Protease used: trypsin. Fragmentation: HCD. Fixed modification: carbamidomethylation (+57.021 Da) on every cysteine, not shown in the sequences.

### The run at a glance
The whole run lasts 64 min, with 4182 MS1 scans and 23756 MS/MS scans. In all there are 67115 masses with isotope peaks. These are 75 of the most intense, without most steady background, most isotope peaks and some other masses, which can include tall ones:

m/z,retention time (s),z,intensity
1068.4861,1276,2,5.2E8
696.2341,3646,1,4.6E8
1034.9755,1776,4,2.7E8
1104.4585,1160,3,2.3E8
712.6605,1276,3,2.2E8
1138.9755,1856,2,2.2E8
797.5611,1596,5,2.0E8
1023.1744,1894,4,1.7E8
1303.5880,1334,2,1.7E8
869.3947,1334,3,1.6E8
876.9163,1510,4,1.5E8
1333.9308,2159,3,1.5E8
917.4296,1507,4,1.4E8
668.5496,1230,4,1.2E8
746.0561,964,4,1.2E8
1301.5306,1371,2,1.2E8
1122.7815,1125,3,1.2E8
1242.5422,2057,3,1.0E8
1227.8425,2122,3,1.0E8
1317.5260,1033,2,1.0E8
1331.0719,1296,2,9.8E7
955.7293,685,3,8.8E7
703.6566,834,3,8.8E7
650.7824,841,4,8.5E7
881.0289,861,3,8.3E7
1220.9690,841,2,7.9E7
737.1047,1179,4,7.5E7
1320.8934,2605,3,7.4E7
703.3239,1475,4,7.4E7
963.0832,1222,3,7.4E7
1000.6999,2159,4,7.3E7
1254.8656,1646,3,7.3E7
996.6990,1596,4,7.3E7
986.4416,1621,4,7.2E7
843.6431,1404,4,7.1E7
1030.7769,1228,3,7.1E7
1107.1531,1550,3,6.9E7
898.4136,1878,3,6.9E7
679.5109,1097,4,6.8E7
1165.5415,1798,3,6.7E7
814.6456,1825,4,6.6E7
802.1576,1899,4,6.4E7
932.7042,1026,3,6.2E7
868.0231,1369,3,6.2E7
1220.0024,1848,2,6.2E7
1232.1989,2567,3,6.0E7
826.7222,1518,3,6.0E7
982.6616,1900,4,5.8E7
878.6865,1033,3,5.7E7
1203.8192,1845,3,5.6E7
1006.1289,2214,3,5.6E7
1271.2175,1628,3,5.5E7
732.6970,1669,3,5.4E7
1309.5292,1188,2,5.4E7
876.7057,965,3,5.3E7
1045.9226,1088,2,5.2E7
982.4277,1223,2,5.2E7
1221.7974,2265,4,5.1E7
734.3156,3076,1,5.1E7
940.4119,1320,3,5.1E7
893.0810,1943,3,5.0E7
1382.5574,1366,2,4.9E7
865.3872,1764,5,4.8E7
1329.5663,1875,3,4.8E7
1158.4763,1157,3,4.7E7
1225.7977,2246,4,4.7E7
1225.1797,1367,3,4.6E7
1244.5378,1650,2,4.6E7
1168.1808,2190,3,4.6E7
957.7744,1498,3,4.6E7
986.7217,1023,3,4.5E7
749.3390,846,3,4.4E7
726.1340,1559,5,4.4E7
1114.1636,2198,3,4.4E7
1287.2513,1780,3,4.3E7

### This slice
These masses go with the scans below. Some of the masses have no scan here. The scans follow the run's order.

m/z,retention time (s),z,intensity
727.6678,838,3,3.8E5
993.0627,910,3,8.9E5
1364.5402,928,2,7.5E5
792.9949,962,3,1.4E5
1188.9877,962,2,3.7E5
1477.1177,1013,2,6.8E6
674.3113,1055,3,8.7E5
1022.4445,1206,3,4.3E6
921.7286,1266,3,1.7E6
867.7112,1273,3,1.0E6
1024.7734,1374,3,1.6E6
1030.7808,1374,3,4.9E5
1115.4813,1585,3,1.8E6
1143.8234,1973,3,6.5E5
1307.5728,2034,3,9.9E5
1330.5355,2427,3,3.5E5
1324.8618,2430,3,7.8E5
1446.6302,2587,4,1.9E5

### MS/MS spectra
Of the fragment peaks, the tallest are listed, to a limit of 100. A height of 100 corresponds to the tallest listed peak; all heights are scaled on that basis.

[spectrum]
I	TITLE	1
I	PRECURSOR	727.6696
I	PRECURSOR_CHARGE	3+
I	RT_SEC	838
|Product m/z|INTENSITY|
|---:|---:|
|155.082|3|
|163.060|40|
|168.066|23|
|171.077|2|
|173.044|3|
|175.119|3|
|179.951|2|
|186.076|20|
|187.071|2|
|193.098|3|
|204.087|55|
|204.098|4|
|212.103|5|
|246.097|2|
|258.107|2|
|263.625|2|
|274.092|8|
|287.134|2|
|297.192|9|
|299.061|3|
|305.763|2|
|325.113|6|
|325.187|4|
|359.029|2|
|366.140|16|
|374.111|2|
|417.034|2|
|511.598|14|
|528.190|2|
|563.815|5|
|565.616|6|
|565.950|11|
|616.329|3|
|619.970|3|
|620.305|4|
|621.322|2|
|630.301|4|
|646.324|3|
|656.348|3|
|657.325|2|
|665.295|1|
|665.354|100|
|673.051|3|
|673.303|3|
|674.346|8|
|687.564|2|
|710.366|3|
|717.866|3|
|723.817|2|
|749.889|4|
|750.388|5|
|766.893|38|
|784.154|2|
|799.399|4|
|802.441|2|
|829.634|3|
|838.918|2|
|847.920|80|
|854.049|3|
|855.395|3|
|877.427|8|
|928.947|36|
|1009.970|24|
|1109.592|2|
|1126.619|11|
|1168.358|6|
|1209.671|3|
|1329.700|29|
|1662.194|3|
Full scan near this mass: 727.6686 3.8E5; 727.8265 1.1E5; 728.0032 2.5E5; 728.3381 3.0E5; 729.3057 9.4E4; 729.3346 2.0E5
Labelled peaks: y6 at 674.35, y7 at 802.44, b2 at 155.08, b3 at 212.10, b4 at 325.19, y6-NH3 at 657.33, a4 at 297.19, HexNAc-2H2O at 168.07, HexNAc-H2O at 186.08, HexNAc at 204.09, HexHexNAc at 366.14, Y2³⁺ at 511.60, Hex2HexNAc at 528.19, Y0²⁺ at 563.82, Y3³⁺ at 565.62, Y1²⁺ at 665.35, Y2²⁺ at 766.89, Y3²⁺ at 847.92, Y4²⁺ at 928.95, Y5²⁺ at 1009.97, Y0 at 1126.62, Y1 at 1329.70, Y3³⁺ M+1 at 565.95
Call: GPGIKPN[Glycan:HexNAc2Hex4]QTSK (confidence 90%)

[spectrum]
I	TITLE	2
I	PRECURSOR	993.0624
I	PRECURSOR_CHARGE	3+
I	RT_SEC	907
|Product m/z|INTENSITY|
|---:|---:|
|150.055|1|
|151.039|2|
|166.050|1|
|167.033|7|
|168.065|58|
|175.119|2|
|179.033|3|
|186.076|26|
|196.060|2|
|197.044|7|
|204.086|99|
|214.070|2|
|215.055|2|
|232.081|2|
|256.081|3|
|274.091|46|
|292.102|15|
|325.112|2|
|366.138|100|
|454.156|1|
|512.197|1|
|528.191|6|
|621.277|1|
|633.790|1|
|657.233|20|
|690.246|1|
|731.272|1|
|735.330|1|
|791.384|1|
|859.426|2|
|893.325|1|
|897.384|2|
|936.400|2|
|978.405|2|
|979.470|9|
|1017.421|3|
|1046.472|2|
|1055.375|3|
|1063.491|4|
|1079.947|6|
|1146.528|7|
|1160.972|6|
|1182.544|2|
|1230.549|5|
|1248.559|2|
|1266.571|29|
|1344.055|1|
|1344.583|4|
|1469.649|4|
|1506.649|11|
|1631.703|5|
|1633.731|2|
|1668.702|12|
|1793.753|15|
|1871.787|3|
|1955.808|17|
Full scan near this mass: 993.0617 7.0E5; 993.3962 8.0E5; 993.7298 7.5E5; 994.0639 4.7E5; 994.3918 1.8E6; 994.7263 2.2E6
Labelled peaks: y1 at 175.12, y5 at 621.28, y7 at 791.38, HexNAc-2H2O at 168.07, HexNAc-H2O at 186.08, HexNAc at 204.09, NeuAc-H2O at 274.09, NeuAc at 292.10, HexHexNAc at 366.14, Hex2HexNAc at 528.19, Y1²⁺ at 633.79, HexHexNAcNeuAc at 657.23, Y2²⁺ at 735.33, Y4²⁺ at 897.38, Y5²⁺ at 978.41, Y0 at 1063.49, Y1 at 1266.57, Y2 at 1469.65, Y3 at 1631.70, Y4 at 1793.75, Y5 at 1955.81
Call: NGTAVCATNR plus an N-glycan near 1914 Da; its composition is open (confidence 90%)

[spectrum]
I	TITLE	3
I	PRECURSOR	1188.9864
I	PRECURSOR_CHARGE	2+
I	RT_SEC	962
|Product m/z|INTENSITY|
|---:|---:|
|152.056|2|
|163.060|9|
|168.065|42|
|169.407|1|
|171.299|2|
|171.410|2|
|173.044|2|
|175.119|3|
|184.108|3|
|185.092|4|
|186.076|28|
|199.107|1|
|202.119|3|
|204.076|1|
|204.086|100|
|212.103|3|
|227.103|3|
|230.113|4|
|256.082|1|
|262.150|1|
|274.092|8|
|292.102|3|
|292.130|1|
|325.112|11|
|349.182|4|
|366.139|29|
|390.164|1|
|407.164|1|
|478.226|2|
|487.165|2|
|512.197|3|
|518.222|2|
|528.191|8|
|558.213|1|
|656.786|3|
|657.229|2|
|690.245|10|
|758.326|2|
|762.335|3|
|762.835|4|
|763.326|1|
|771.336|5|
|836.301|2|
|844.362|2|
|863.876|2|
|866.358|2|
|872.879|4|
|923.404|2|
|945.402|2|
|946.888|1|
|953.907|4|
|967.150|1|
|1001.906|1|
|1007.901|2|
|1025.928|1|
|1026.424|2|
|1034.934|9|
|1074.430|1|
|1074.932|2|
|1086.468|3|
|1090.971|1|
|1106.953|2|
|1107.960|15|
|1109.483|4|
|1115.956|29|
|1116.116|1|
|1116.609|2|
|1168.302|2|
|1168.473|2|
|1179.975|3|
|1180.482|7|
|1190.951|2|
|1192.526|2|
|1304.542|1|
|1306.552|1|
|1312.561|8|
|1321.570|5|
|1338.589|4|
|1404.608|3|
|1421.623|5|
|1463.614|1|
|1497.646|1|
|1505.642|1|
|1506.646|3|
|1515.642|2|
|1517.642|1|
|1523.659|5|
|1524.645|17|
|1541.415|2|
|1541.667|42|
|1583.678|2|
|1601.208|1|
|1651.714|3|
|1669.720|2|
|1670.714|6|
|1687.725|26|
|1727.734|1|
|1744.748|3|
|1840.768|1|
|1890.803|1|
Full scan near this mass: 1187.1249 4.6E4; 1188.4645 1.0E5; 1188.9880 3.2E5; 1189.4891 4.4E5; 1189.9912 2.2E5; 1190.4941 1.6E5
Labelled peaks: y1 at 175.12, y2 at 262.15, y3 at 349.18, y4 at 478.23, y9 at 1109.48, b2 at 230.11, y7-NH3 at 866.36, y10-H2O at 1192.53, b2-H2O at 212.10, a2 at 202.12, HexNAc-2H2O at 168.07, HexNAc-H2O at 186.08, HexNAc at 204.09, HexHexNAc at 366.14, HexHexNAcFuc at 512.20, Hex2HexNAc at 528.19, Y1²⁺ at 771.34, Y2²⁺ at 872.88, Y3²⁺ at 953.91, Y4²⁺ at 1034.93, Y5²⁺ at 1115.96, Y0 at 1338.59, Y1 at 1541.67, Y1+Fuc at 1687.73, Y2 at 1744.75, Y2+Fuc at 1890.80, internal-TP at 199.11, internal-PE at 227.10, internal-YQ at 292.13, internal-PEY at 390.16, internal-PEYQ at 518.22
Call: QTPEYQNESSR plus an N-glycan near 1038 Da; its composition is open (confidence 90%)

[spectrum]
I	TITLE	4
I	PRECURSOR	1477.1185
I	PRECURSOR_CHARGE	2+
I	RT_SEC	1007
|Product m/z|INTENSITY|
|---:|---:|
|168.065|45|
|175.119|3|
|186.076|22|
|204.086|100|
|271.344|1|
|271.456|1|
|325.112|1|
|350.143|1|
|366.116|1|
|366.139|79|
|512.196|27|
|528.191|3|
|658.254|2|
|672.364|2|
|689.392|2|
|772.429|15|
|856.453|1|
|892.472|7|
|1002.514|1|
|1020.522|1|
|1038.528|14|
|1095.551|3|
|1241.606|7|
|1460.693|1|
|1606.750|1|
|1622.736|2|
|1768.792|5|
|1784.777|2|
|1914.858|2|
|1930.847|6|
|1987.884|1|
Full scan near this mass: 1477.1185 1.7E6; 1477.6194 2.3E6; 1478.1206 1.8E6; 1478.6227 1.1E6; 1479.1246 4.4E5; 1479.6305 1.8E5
Labelled peaks: -
Call: no confident match

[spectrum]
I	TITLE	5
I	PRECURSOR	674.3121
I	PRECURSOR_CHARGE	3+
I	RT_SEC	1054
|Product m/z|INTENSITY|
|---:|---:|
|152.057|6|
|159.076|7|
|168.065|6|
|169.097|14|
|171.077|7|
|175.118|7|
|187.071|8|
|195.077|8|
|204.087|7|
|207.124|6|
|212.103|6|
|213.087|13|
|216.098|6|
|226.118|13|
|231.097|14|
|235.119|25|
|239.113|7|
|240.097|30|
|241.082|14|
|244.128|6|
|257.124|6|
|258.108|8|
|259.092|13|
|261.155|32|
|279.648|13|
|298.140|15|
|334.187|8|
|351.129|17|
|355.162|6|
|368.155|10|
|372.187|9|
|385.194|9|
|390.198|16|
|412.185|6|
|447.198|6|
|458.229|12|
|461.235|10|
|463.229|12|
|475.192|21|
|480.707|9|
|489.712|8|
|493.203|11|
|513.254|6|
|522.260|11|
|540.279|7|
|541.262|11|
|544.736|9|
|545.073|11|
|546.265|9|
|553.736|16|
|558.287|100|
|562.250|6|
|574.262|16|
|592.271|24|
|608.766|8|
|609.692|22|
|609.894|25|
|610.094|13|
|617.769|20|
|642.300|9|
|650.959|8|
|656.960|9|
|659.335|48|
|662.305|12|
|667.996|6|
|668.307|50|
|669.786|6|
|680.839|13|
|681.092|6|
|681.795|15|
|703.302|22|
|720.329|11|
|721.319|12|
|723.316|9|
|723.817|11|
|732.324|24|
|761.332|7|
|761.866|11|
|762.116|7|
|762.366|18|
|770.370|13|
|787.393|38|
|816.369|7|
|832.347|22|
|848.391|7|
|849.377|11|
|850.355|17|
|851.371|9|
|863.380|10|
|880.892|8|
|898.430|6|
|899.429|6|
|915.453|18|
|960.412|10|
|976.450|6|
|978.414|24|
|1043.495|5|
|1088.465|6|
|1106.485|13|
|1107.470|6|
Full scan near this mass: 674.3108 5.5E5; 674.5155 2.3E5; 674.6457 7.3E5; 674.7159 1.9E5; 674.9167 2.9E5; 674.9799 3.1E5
Labelled peaks: y2 at 261.16, y3 at 390.20, y4 at 461.24, y5 at 558.29, y5²⁺ at 279.65, y6 at 659.34, y7 at 787.39, y8 at 915.45, y8²⁺ at 458.23, y9²⁺ at 522.26, b2 at 259.09, b4 at 493.20, b5 at 592.27, b6 at 721.32, b7 at 850.36, b8 at 978.41, b8²⁺ at 489.71, b9²⁺ at 553.74, b10²⁺ at 617.77, b11²⁺ at 681.80, b12²⁺ at 732.32, b14²⁺ at 816.37, b15²⁺ at 880.89, y2-NH3 at 244.13, y3-H2O at 372.19, y5-H2O at 540.28, y5-NH3 at 541.26, y7-NH3 at 770.37, y7-H2O²⁺ at 385.19, y8-NH3 at 898.43, y9-H2O²⁺ at 513.25, b2-H2O at 241.08, b4-H2O at 475.19, b5-H2O at 574.26, b6-H2O at 703.30, b7-H2O at 832.35, b8-H2O at 960.41, b8-H2O²⁺ at 480.71, b9-H2O at 1088.47, b9-H2O²⁺ at 544.74, b10-H2O²⁺ at 608.77, b12-H2O²⁺ at 723.32, a2 at 231.10, prec-H2O³⁺ at 668.31, internal-PA at 169.10, internal-PH-CO at 207.12, internal-PH at 235.12, internal-EQ-H2O at 240.10, internal-QQ at 257.12, internal-EQ at 258.11, internal-PAE at 298.14, internal-PHV at 334.19, internal-PAEN at 412.19, internal-EPHV at 463.23, internal-PHVEEQ at 720.33, b12-H2O²⁺ M+1 at 723.82, y8-NH3 M+1 at 899.43
Call: EEPHVEEQQQQTPAENK (confidence 99%)

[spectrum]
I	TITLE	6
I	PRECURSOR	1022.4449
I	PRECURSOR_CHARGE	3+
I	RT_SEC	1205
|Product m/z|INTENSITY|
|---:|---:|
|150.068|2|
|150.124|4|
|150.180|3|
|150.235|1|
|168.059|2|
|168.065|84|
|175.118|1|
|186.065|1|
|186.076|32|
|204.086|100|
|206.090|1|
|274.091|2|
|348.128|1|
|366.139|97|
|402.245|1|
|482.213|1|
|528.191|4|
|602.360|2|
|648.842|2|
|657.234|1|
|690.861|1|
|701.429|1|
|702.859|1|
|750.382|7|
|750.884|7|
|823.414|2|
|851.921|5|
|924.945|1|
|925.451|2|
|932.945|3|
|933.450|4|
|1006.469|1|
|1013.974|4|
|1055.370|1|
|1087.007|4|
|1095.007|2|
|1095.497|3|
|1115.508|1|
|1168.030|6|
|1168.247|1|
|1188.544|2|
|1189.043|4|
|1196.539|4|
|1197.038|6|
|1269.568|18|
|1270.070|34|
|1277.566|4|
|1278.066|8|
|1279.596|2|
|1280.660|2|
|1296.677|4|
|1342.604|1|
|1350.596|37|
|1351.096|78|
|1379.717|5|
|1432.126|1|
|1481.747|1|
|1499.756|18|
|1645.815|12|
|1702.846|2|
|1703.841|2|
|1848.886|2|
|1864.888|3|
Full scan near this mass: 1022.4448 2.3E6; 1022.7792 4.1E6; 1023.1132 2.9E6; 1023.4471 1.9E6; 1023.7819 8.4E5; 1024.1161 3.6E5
Labelled peaks: y1 at 175.12, y3 at 402.25, y5 at 602.36, y6 at 701.43, b4 at 482.21, HexNAc-2H2O at 168.07, HexNAc-H2O at 186.08, HexNAc at 204.09, HexHexNAc at 366.14, Hex2HexNAc at 528.19, Y0²⁺ at 648.84, Y1²⁺ at 750.38, Y1+Fuc²⁺ at 823.41, Y2²⁺ at 851.92, Y2+Fuc²⁺ at 924.95, Y3²⁺ at 932.95, Y4²⁺ at 1013.97, Y5²⁺ at 1095.01, Y0 at 1296.68, Y1 at 1499.76, Y1+Fuc at 1645.82, Y2 at 1702.85, Y2+Fuc at 1848.89, Y3 at 1864.89, Y1²⁺ M+1 at 750.88, Y2+Fuc²⁺ M+1 at 925.45, Y3²⁺ M+1 at 933.45, Y2 M+1 at 1703.84
Call: WTGHN[Glycan:HexNAc4Hex5Fuc1]VTVVQR (confidence 90%)

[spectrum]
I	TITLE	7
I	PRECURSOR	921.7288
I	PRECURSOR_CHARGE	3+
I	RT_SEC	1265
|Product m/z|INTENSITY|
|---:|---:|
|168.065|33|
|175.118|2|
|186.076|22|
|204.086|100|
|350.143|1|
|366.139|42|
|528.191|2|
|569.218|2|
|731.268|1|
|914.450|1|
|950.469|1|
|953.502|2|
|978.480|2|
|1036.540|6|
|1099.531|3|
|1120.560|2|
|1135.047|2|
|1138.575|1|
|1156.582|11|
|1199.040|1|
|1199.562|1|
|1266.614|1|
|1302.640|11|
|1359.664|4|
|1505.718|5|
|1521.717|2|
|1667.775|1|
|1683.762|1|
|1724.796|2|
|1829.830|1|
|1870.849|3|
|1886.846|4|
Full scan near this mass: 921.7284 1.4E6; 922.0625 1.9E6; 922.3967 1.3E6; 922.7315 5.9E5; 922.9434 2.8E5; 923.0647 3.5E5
Labelled peaks: -
Call: none found

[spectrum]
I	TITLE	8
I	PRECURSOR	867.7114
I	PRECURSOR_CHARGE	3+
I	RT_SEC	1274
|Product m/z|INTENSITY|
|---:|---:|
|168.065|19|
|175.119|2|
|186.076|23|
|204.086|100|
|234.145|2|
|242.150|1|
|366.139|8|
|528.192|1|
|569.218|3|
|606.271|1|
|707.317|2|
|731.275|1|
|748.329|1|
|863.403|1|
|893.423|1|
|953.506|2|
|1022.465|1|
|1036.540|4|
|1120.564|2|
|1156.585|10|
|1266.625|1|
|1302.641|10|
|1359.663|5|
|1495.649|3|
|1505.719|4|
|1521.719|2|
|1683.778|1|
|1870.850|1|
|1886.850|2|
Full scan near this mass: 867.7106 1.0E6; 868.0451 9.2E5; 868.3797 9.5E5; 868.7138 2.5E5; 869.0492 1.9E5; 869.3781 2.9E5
Labelled peaks: -
Call: unknown

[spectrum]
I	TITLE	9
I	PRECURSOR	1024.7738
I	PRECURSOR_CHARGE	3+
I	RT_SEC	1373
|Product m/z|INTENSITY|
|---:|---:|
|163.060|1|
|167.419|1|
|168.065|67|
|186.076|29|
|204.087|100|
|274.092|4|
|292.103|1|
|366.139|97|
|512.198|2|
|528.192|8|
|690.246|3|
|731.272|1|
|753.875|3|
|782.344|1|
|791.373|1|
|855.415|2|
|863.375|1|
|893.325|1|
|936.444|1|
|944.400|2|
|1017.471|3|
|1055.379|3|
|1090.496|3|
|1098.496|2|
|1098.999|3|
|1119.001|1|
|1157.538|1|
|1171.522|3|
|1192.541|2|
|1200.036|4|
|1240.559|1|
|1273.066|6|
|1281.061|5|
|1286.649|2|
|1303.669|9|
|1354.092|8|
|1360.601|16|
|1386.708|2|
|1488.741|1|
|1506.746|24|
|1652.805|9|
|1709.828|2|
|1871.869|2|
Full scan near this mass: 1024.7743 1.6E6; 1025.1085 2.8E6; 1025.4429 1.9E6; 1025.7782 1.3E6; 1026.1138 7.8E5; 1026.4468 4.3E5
Labelled peaks: -
Call: no peptide assigned

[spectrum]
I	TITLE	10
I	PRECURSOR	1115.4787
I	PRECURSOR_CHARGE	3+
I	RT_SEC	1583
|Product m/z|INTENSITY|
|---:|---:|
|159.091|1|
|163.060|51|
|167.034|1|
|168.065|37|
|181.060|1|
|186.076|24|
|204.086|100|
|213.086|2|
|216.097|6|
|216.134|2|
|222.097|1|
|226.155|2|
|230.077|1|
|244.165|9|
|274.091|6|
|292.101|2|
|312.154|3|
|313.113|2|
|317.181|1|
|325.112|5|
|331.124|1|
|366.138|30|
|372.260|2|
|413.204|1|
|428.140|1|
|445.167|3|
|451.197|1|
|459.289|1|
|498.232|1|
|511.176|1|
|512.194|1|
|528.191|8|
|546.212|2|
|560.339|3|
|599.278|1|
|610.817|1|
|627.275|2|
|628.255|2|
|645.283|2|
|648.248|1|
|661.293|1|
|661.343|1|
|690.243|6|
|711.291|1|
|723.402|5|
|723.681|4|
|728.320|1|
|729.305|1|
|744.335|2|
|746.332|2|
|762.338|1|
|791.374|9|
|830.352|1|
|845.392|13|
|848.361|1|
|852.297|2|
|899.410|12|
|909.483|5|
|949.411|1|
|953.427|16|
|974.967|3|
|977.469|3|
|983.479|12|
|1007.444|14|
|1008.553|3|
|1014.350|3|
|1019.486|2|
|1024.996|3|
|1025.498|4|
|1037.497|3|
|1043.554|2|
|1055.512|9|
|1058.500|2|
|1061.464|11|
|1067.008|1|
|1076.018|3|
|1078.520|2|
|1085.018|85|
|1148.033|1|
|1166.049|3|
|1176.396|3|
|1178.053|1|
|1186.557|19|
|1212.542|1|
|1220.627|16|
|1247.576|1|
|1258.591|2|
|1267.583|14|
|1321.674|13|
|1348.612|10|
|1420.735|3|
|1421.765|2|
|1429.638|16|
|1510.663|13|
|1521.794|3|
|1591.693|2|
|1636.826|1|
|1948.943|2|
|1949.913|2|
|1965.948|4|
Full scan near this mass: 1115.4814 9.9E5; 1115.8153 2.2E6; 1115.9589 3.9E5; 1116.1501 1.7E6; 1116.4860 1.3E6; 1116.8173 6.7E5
Labelled peaks: y2 at 244.17, y3 at 372.26, y4 at 459.29, y5 at 560.34, y6 at 723.40, y7 at 909.48, y8 at 1008.55, y10 at 1220.63, y10²⁺ at 610.82, y11 at 1321.67, y11²⁺ at 661.34, y12 at 1420.74, y13 at 1521.79, y14 at 1636.83, b2 at 216.10, b4 at 445.17, b5 at 546.21, b6 at 645.28, b7 at 746.33, y2-H2O at 226.16, b3-NH3 at 313.11, b4-NH3 at 428.14, b6-H2O at 627.28, b6-NH3 at 628.26, b7-H2O at 728.32, b7-NH3 at 729.31, HexNAc-2H2O at 168.07, HexNAc-H2O at 186.08, HexNAc at 204.09, HexHexNAc at 366.14, Hex2HexNAc at 528.19, Y1³⁺ at 723.68, Y2³⁺ at 791.37, Y3³⁺ at 845.39, Y4³⁺ at 899.41, Y5³⁺ at 953.43, Y0²⁺ at 983.48, Y1²⁺ at 1085.02, Y2²⁺ at 1186.56, Y3²⁺ at 1267.58, Y4²⁺ at 1348.61, Y5²⁺ at 1429.64, Y0 at 1965.95, internal-PD at 213.09, internal-SK at 216.13, internal-ND at 230.08, internal-PDV at 312.15, internal-TSK at 317.18, internal-NDT at 331.12, internal-VTPD at 413.20, internal-WYT at 451.20, internal-PDVW at 498.23, internal-PDVWY at 661.29, immonium W at 159.09
Call: SQNDTVTPDVWYTSKPK carrying about 1378 Da of N-glycan of unsettled composition (confidence 90%)

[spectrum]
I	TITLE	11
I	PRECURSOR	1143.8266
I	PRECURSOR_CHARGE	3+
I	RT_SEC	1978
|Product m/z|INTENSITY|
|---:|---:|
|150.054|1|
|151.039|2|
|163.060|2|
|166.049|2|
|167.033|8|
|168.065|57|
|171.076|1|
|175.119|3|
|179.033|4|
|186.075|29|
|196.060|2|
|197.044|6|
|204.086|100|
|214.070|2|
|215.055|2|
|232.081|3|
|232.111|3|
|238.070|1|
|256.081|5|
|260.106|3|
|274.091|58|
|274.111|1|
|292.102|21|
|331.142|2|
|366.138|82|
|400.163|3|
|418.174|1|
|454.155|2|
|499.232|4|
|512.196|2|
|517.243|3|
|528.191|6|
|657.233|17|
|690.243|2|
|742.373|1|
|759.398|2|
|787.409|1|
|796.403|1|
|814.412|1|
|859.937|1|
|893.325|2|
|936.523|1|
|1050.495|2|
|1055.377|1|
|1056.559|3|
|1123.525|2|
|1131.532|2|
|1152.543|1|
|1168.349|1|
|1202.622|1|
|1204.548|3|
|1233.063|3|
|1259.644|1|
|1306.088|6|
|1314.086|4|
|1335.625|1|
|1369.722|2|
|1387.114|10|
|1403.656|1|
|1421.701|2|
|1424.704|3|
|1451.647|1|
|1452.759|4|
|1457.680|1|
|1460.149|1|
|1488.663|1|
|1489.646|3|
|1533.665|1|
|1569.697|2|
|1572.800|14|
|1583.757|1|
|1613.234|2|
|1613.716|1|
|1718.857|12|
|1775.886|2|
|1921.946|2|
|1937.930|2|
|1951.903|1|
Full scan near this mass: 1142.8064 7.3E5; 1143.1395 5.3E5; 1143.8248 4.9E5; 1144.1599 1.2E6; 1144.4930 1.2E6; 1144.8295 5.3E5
Labelled peaks: y1 at 175.12, b2 at 260.11, b3 at 331.14, b4 at 418.17, b5 at 517.24, b8 at 814.41, b4-H2O at 400.16, b5-H2O at 499.23, b8-H2O at 796.40, a2 at 232.11, HexNAc-2H2O at 168.07, HexNAc-H2O at 186.08, HexNAc at 204.09, NeuAc-H2O at 274.09, NeuAc at 292.10, HexHexNAc at 366.14, HexHexNAcFuc at 512.20, Hex2HexNAc at 528.19, HexHexNAcNeuAc at 657.23, Y1+Fuc²⁺ at 859.94, Y4²⁺ at 1050.50, Y5²⁺ at 1131.53, Y0 at 1369.72, Y1 at 1572.80, Y1+Fuc at 1718.86, Y2 at 1775.89, Y2+Fuc at 1921.95, Y3 at 1937.93
Call: CVASVPSIPGLN[Glycan:HexNAc4Hex5Fuc1NeuAc1]R (confidence 90%)

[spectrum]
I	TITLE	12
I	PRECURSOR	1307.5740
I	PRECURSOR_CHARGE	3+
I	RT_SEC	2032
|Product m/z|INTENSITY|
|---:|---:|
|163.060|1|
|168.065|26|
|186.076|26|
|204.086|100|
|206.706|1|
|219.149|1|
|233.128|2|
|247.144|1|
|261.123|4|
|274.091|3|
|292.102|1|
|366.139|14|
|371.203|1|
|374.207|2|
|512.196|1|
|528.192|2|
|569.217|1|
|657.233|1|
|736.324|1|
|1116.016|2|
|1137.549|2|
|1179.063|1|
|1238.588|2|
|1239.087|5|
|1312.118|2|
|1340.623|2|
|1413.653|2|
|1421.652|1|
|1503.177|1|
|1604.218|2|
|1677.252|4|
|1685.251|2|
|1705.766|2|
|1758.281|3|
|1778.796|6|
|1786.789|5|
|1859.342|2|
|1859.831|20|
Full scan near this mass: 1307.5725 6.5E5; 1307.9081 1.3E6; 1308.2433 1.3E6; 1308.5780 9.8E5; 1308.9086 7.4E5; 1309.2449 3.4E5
Labelled peaks: -
Call: unassigned

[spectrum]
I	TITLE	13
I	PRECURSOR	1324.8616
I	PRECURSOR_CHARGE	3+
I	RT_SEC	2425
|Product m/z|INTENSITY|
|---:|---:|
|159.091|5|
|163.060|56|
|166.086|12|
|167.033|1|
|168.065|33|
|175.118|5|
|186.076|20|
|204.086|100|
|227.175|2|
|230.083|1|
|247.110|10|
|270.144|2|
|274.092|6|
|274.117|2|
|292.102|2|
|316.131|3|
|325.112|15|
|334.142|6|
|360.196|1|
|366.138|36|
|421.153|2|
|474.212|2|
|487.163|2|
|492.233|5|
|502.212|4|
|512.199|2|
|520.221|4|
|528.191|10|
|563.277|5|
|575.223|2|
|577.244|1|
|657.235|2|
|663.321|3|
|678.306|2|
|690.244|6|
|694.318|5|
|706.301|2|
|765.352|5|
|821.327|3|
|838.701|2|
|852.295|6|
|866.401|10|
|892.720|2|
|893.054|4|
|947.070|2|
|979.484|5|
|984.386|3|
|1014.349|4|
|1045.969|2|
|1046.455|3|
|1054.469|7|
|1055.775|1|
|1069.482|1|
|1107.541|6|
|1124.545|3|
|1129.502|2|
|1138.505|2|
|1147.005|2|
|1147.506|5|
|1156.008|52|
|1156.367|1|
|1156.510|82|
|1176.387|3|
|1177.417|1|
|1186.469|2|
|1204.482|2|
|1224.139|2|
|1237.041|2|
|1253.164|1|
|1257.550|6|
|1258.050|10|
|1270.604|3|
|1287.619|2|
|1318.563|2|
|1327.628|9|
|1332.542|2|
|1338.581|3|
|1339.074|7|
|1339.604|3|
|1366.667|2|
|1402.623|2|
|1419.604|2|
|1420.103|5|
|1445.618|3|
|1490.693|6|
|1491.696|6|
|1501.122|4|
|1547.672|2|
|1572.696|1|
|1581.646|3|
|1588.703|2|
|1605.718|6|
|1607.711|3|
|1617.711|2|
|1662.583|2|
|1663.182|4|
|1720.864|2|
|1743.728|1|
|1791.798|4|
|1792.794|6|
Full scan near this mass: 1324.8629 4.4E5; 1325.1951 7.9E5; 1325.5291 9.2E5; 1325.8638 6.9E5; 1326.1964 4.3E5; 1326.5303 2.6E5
Labelled peaks: y1 at 175.12, y3 at 360.20, y6 at 663.32, y10 at 1124.55, y11 at 1287.62, y12 at 1402.62, y13 at 1588.70, b2 at 247.11, b3 at 334.14, b4 at 520.22, b5 at 706.30, b6 at 821.33, b7 at 984.39, b9 at 1204.48, b10 at 1332.54, b11 at 1445.62, b13 at 1617.71, y4-NH3 at 474.21, y10-NH3 at 1107.54, y11-NH3 at 1270.60, b3-CH4SO at 270.14, b3-H2O at 316.13, b4-H2O at 502.21, b9-H2O at 1186.47, a5 at 678.31, HexNAc-2H2O at 168.07, HexNAc-H2O at 186.08, HexNAc at 204.09, HexHexNAc at 366.14, Hex2HexNAc at 528.19, Y2³⁺ at 838.70, Y3³⁺ at 892.72, Y0²⁺ at 1054.47, Y1²⁺ at 1156.01, Y2²⁺ at 1257.55, Y3²⁺ at 1338.58, Y4²⁺ at 1419.60, internal-SW at 274.12, internal-M[Oxidation]SW at 421.15, internal-SWWD at 575.22, immonium W at 159.09, Y3³⁺ M+1 at 893.05, Y1²⁺ M+1 at 1156.51, Y2²⁺ M+1 at 1258.05, Y3²⁺ M+1 at 1339.07, Y4²⁺ M+1 at 1420.10
Call: VM[Oxidation]SWWDYGYQITAMANR carrying about 1865 Da of N-glycan of unsettled composition (confidence 90%)

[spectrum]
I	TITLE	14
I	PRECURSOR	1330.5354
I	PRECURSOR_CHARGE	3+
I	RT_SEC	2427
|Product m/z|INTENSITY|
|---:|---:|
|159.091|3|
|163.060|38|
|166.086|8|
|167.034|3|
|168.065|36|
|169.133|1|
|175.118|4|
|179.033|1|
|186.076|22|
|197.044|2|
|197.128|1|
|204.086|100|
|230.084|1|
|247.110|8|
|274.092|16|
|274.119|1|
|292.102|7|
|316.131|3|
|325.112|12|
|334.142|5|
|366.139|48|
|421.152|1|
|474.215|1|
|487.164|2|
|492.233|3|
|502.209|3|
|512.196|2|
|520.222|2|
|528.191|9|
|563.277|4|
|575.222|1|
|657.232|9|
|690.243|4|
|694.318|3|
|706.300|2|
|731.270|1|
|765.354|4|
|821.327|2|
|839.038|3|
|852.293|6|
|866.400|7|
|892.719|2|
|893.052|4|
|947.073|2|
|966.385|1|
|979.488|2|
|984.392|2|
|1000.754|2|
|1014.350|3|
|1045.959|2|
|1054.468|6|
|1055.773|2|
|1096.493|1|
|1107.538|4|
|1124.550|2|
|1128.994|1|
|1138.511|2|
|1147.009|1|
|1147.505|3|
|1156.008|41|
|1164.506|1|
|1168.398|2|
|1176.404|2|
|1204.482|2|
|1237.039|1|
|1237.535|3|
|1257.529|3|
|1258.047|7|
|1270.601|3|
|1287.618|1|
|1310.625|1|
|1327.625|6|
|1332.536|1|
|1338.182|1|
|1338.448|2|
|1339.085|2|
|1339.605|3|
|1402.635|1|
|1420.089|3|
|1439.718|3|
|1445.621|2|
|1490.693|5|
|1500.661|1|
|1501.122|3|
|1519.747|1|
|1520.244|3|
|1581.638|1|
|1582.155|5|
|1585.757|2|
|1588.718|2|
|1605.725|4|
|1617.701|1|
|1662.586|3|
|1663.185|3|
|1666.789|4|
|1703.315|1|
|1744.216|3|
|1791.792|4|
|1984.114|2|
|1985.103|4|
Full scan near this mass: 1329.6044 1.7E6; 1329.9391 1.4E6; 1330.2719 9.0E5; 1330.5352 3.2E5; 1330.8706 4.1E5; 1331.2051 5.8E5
Labelled peaks: y1 at 175.12, y10 at 1124.55, y11 at 1287.62, y12 at 1402.64, y13 at 1588.72, b2 at 247.11, b3 at 334.14, b4 at 520.22, b5 at 706.30, b6 at 821.33, b7 at 984.39, b9 at 1204.48, b10 at 1332.54, b11 at 1445.62, b13 at 1617.70, y4-NH3 at 474.22, b3-H2O at 316.13, b4-H2O at 502.21, b7-H2O at 966.39, HexNAc-2H2O at 168.07, HexNAc-H2O at 186.08, HexNAc at 204.09, NeuAc-H2O at 274.09, NeuAc at 292.10, HexHexNAc at 366.14, HexHexNAcFuc at 512.20, Hex2HexNAc at 528.19, HexHexNAcNeuAc at 657.23, Y3³⁺ at 892.72, Y5³⁺ at 1000.75, Y0²⁺ at 1054.47, Y1²⁺ at 1156.01, internal-SW at 274.12, internal-M[Oxidation]SW at 421.15, internal-SWWD at 575.22, immonium W at 159.09, Y3³⁺ M+1 at 893.05
Call: VM[Oxidation]SWWDYGYQITAMANR carrying about 1882 Da of N-glycan of unsettled composition (confidence 90%)

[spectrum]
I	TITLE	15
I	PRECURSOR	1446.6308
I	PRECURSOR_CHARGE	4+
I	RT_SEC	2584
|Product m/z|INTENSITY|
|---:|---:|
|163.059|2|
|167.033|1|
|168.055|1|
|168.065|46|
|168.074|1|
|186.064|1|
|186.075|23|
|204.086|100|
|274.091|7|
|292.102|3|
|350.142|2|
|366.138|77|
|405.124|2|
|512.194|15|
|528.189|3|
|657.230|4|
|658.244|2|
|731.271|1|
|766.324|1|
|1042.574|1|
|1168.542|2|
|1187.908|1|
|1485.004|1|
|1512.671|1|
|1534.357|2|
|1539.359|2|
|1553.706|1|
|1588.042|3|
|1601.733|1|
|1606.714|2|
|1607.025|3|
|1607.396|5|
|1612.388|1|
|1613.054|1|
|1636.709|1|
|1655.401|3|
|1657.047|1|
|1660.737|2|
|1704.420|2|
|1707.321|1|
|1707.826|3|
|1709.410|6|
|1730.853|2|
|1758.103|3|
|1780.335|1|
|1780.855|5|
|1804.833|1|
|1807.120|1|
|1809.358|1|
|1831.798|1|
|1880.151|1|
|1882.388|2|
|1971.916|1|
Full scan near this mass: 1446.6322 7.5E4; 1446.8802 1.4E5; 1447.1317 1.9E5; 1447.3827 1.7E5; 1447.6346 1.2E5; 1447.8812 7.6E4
Labelled peaks: -
Call: no reliable match

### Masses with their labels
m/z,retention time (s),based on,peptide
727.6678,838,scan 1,GPGIKPN[Glycan:HexNAc2Hex4]QTSK
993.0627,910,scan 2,NGTAVCATNR plus an N-glycan near 1914 Da; its composition is open
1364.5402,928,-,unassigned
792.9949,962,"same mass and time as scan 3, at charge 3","QTPEYQNESSR, glycosylated (about 1038 Da of glycan, composition uncertain)"
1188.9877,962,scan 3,"QTPEYQNESSR with an N-glycan of about 1038 Da, composition not settled"
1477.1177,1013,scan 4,unassigned
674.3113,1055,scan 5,EEPHVEEQQQQTPAENK
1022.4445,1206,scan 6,WTGHN[Glycan:HexNAc4Hex5Fuc1]VTVVQR
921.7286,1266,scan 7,unassigned
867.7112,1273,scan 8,unassigned
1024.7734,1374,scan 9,unassigned
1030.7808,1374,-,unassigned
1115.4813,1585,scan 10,SQNDTVTPDVWYTSKPK plus an N-glycan near 1378 Da; its composition is open
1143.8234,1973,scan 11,CVASVPSIPGLN[Glycan:HexNAc4Hex5Fuc1NeuAc1]R
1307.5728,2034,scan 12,unassigned
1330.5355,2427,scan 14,VM[Oxidation]SWWDYGYQITAMANR carrying about 1882 Da of N-glycan of unsettled composition
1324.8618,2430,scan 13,VM[Oxidation]SWWDYGYQITAMANR plus an N-glycan near 1865 Da; its composition is open
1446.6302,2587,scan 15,unassigned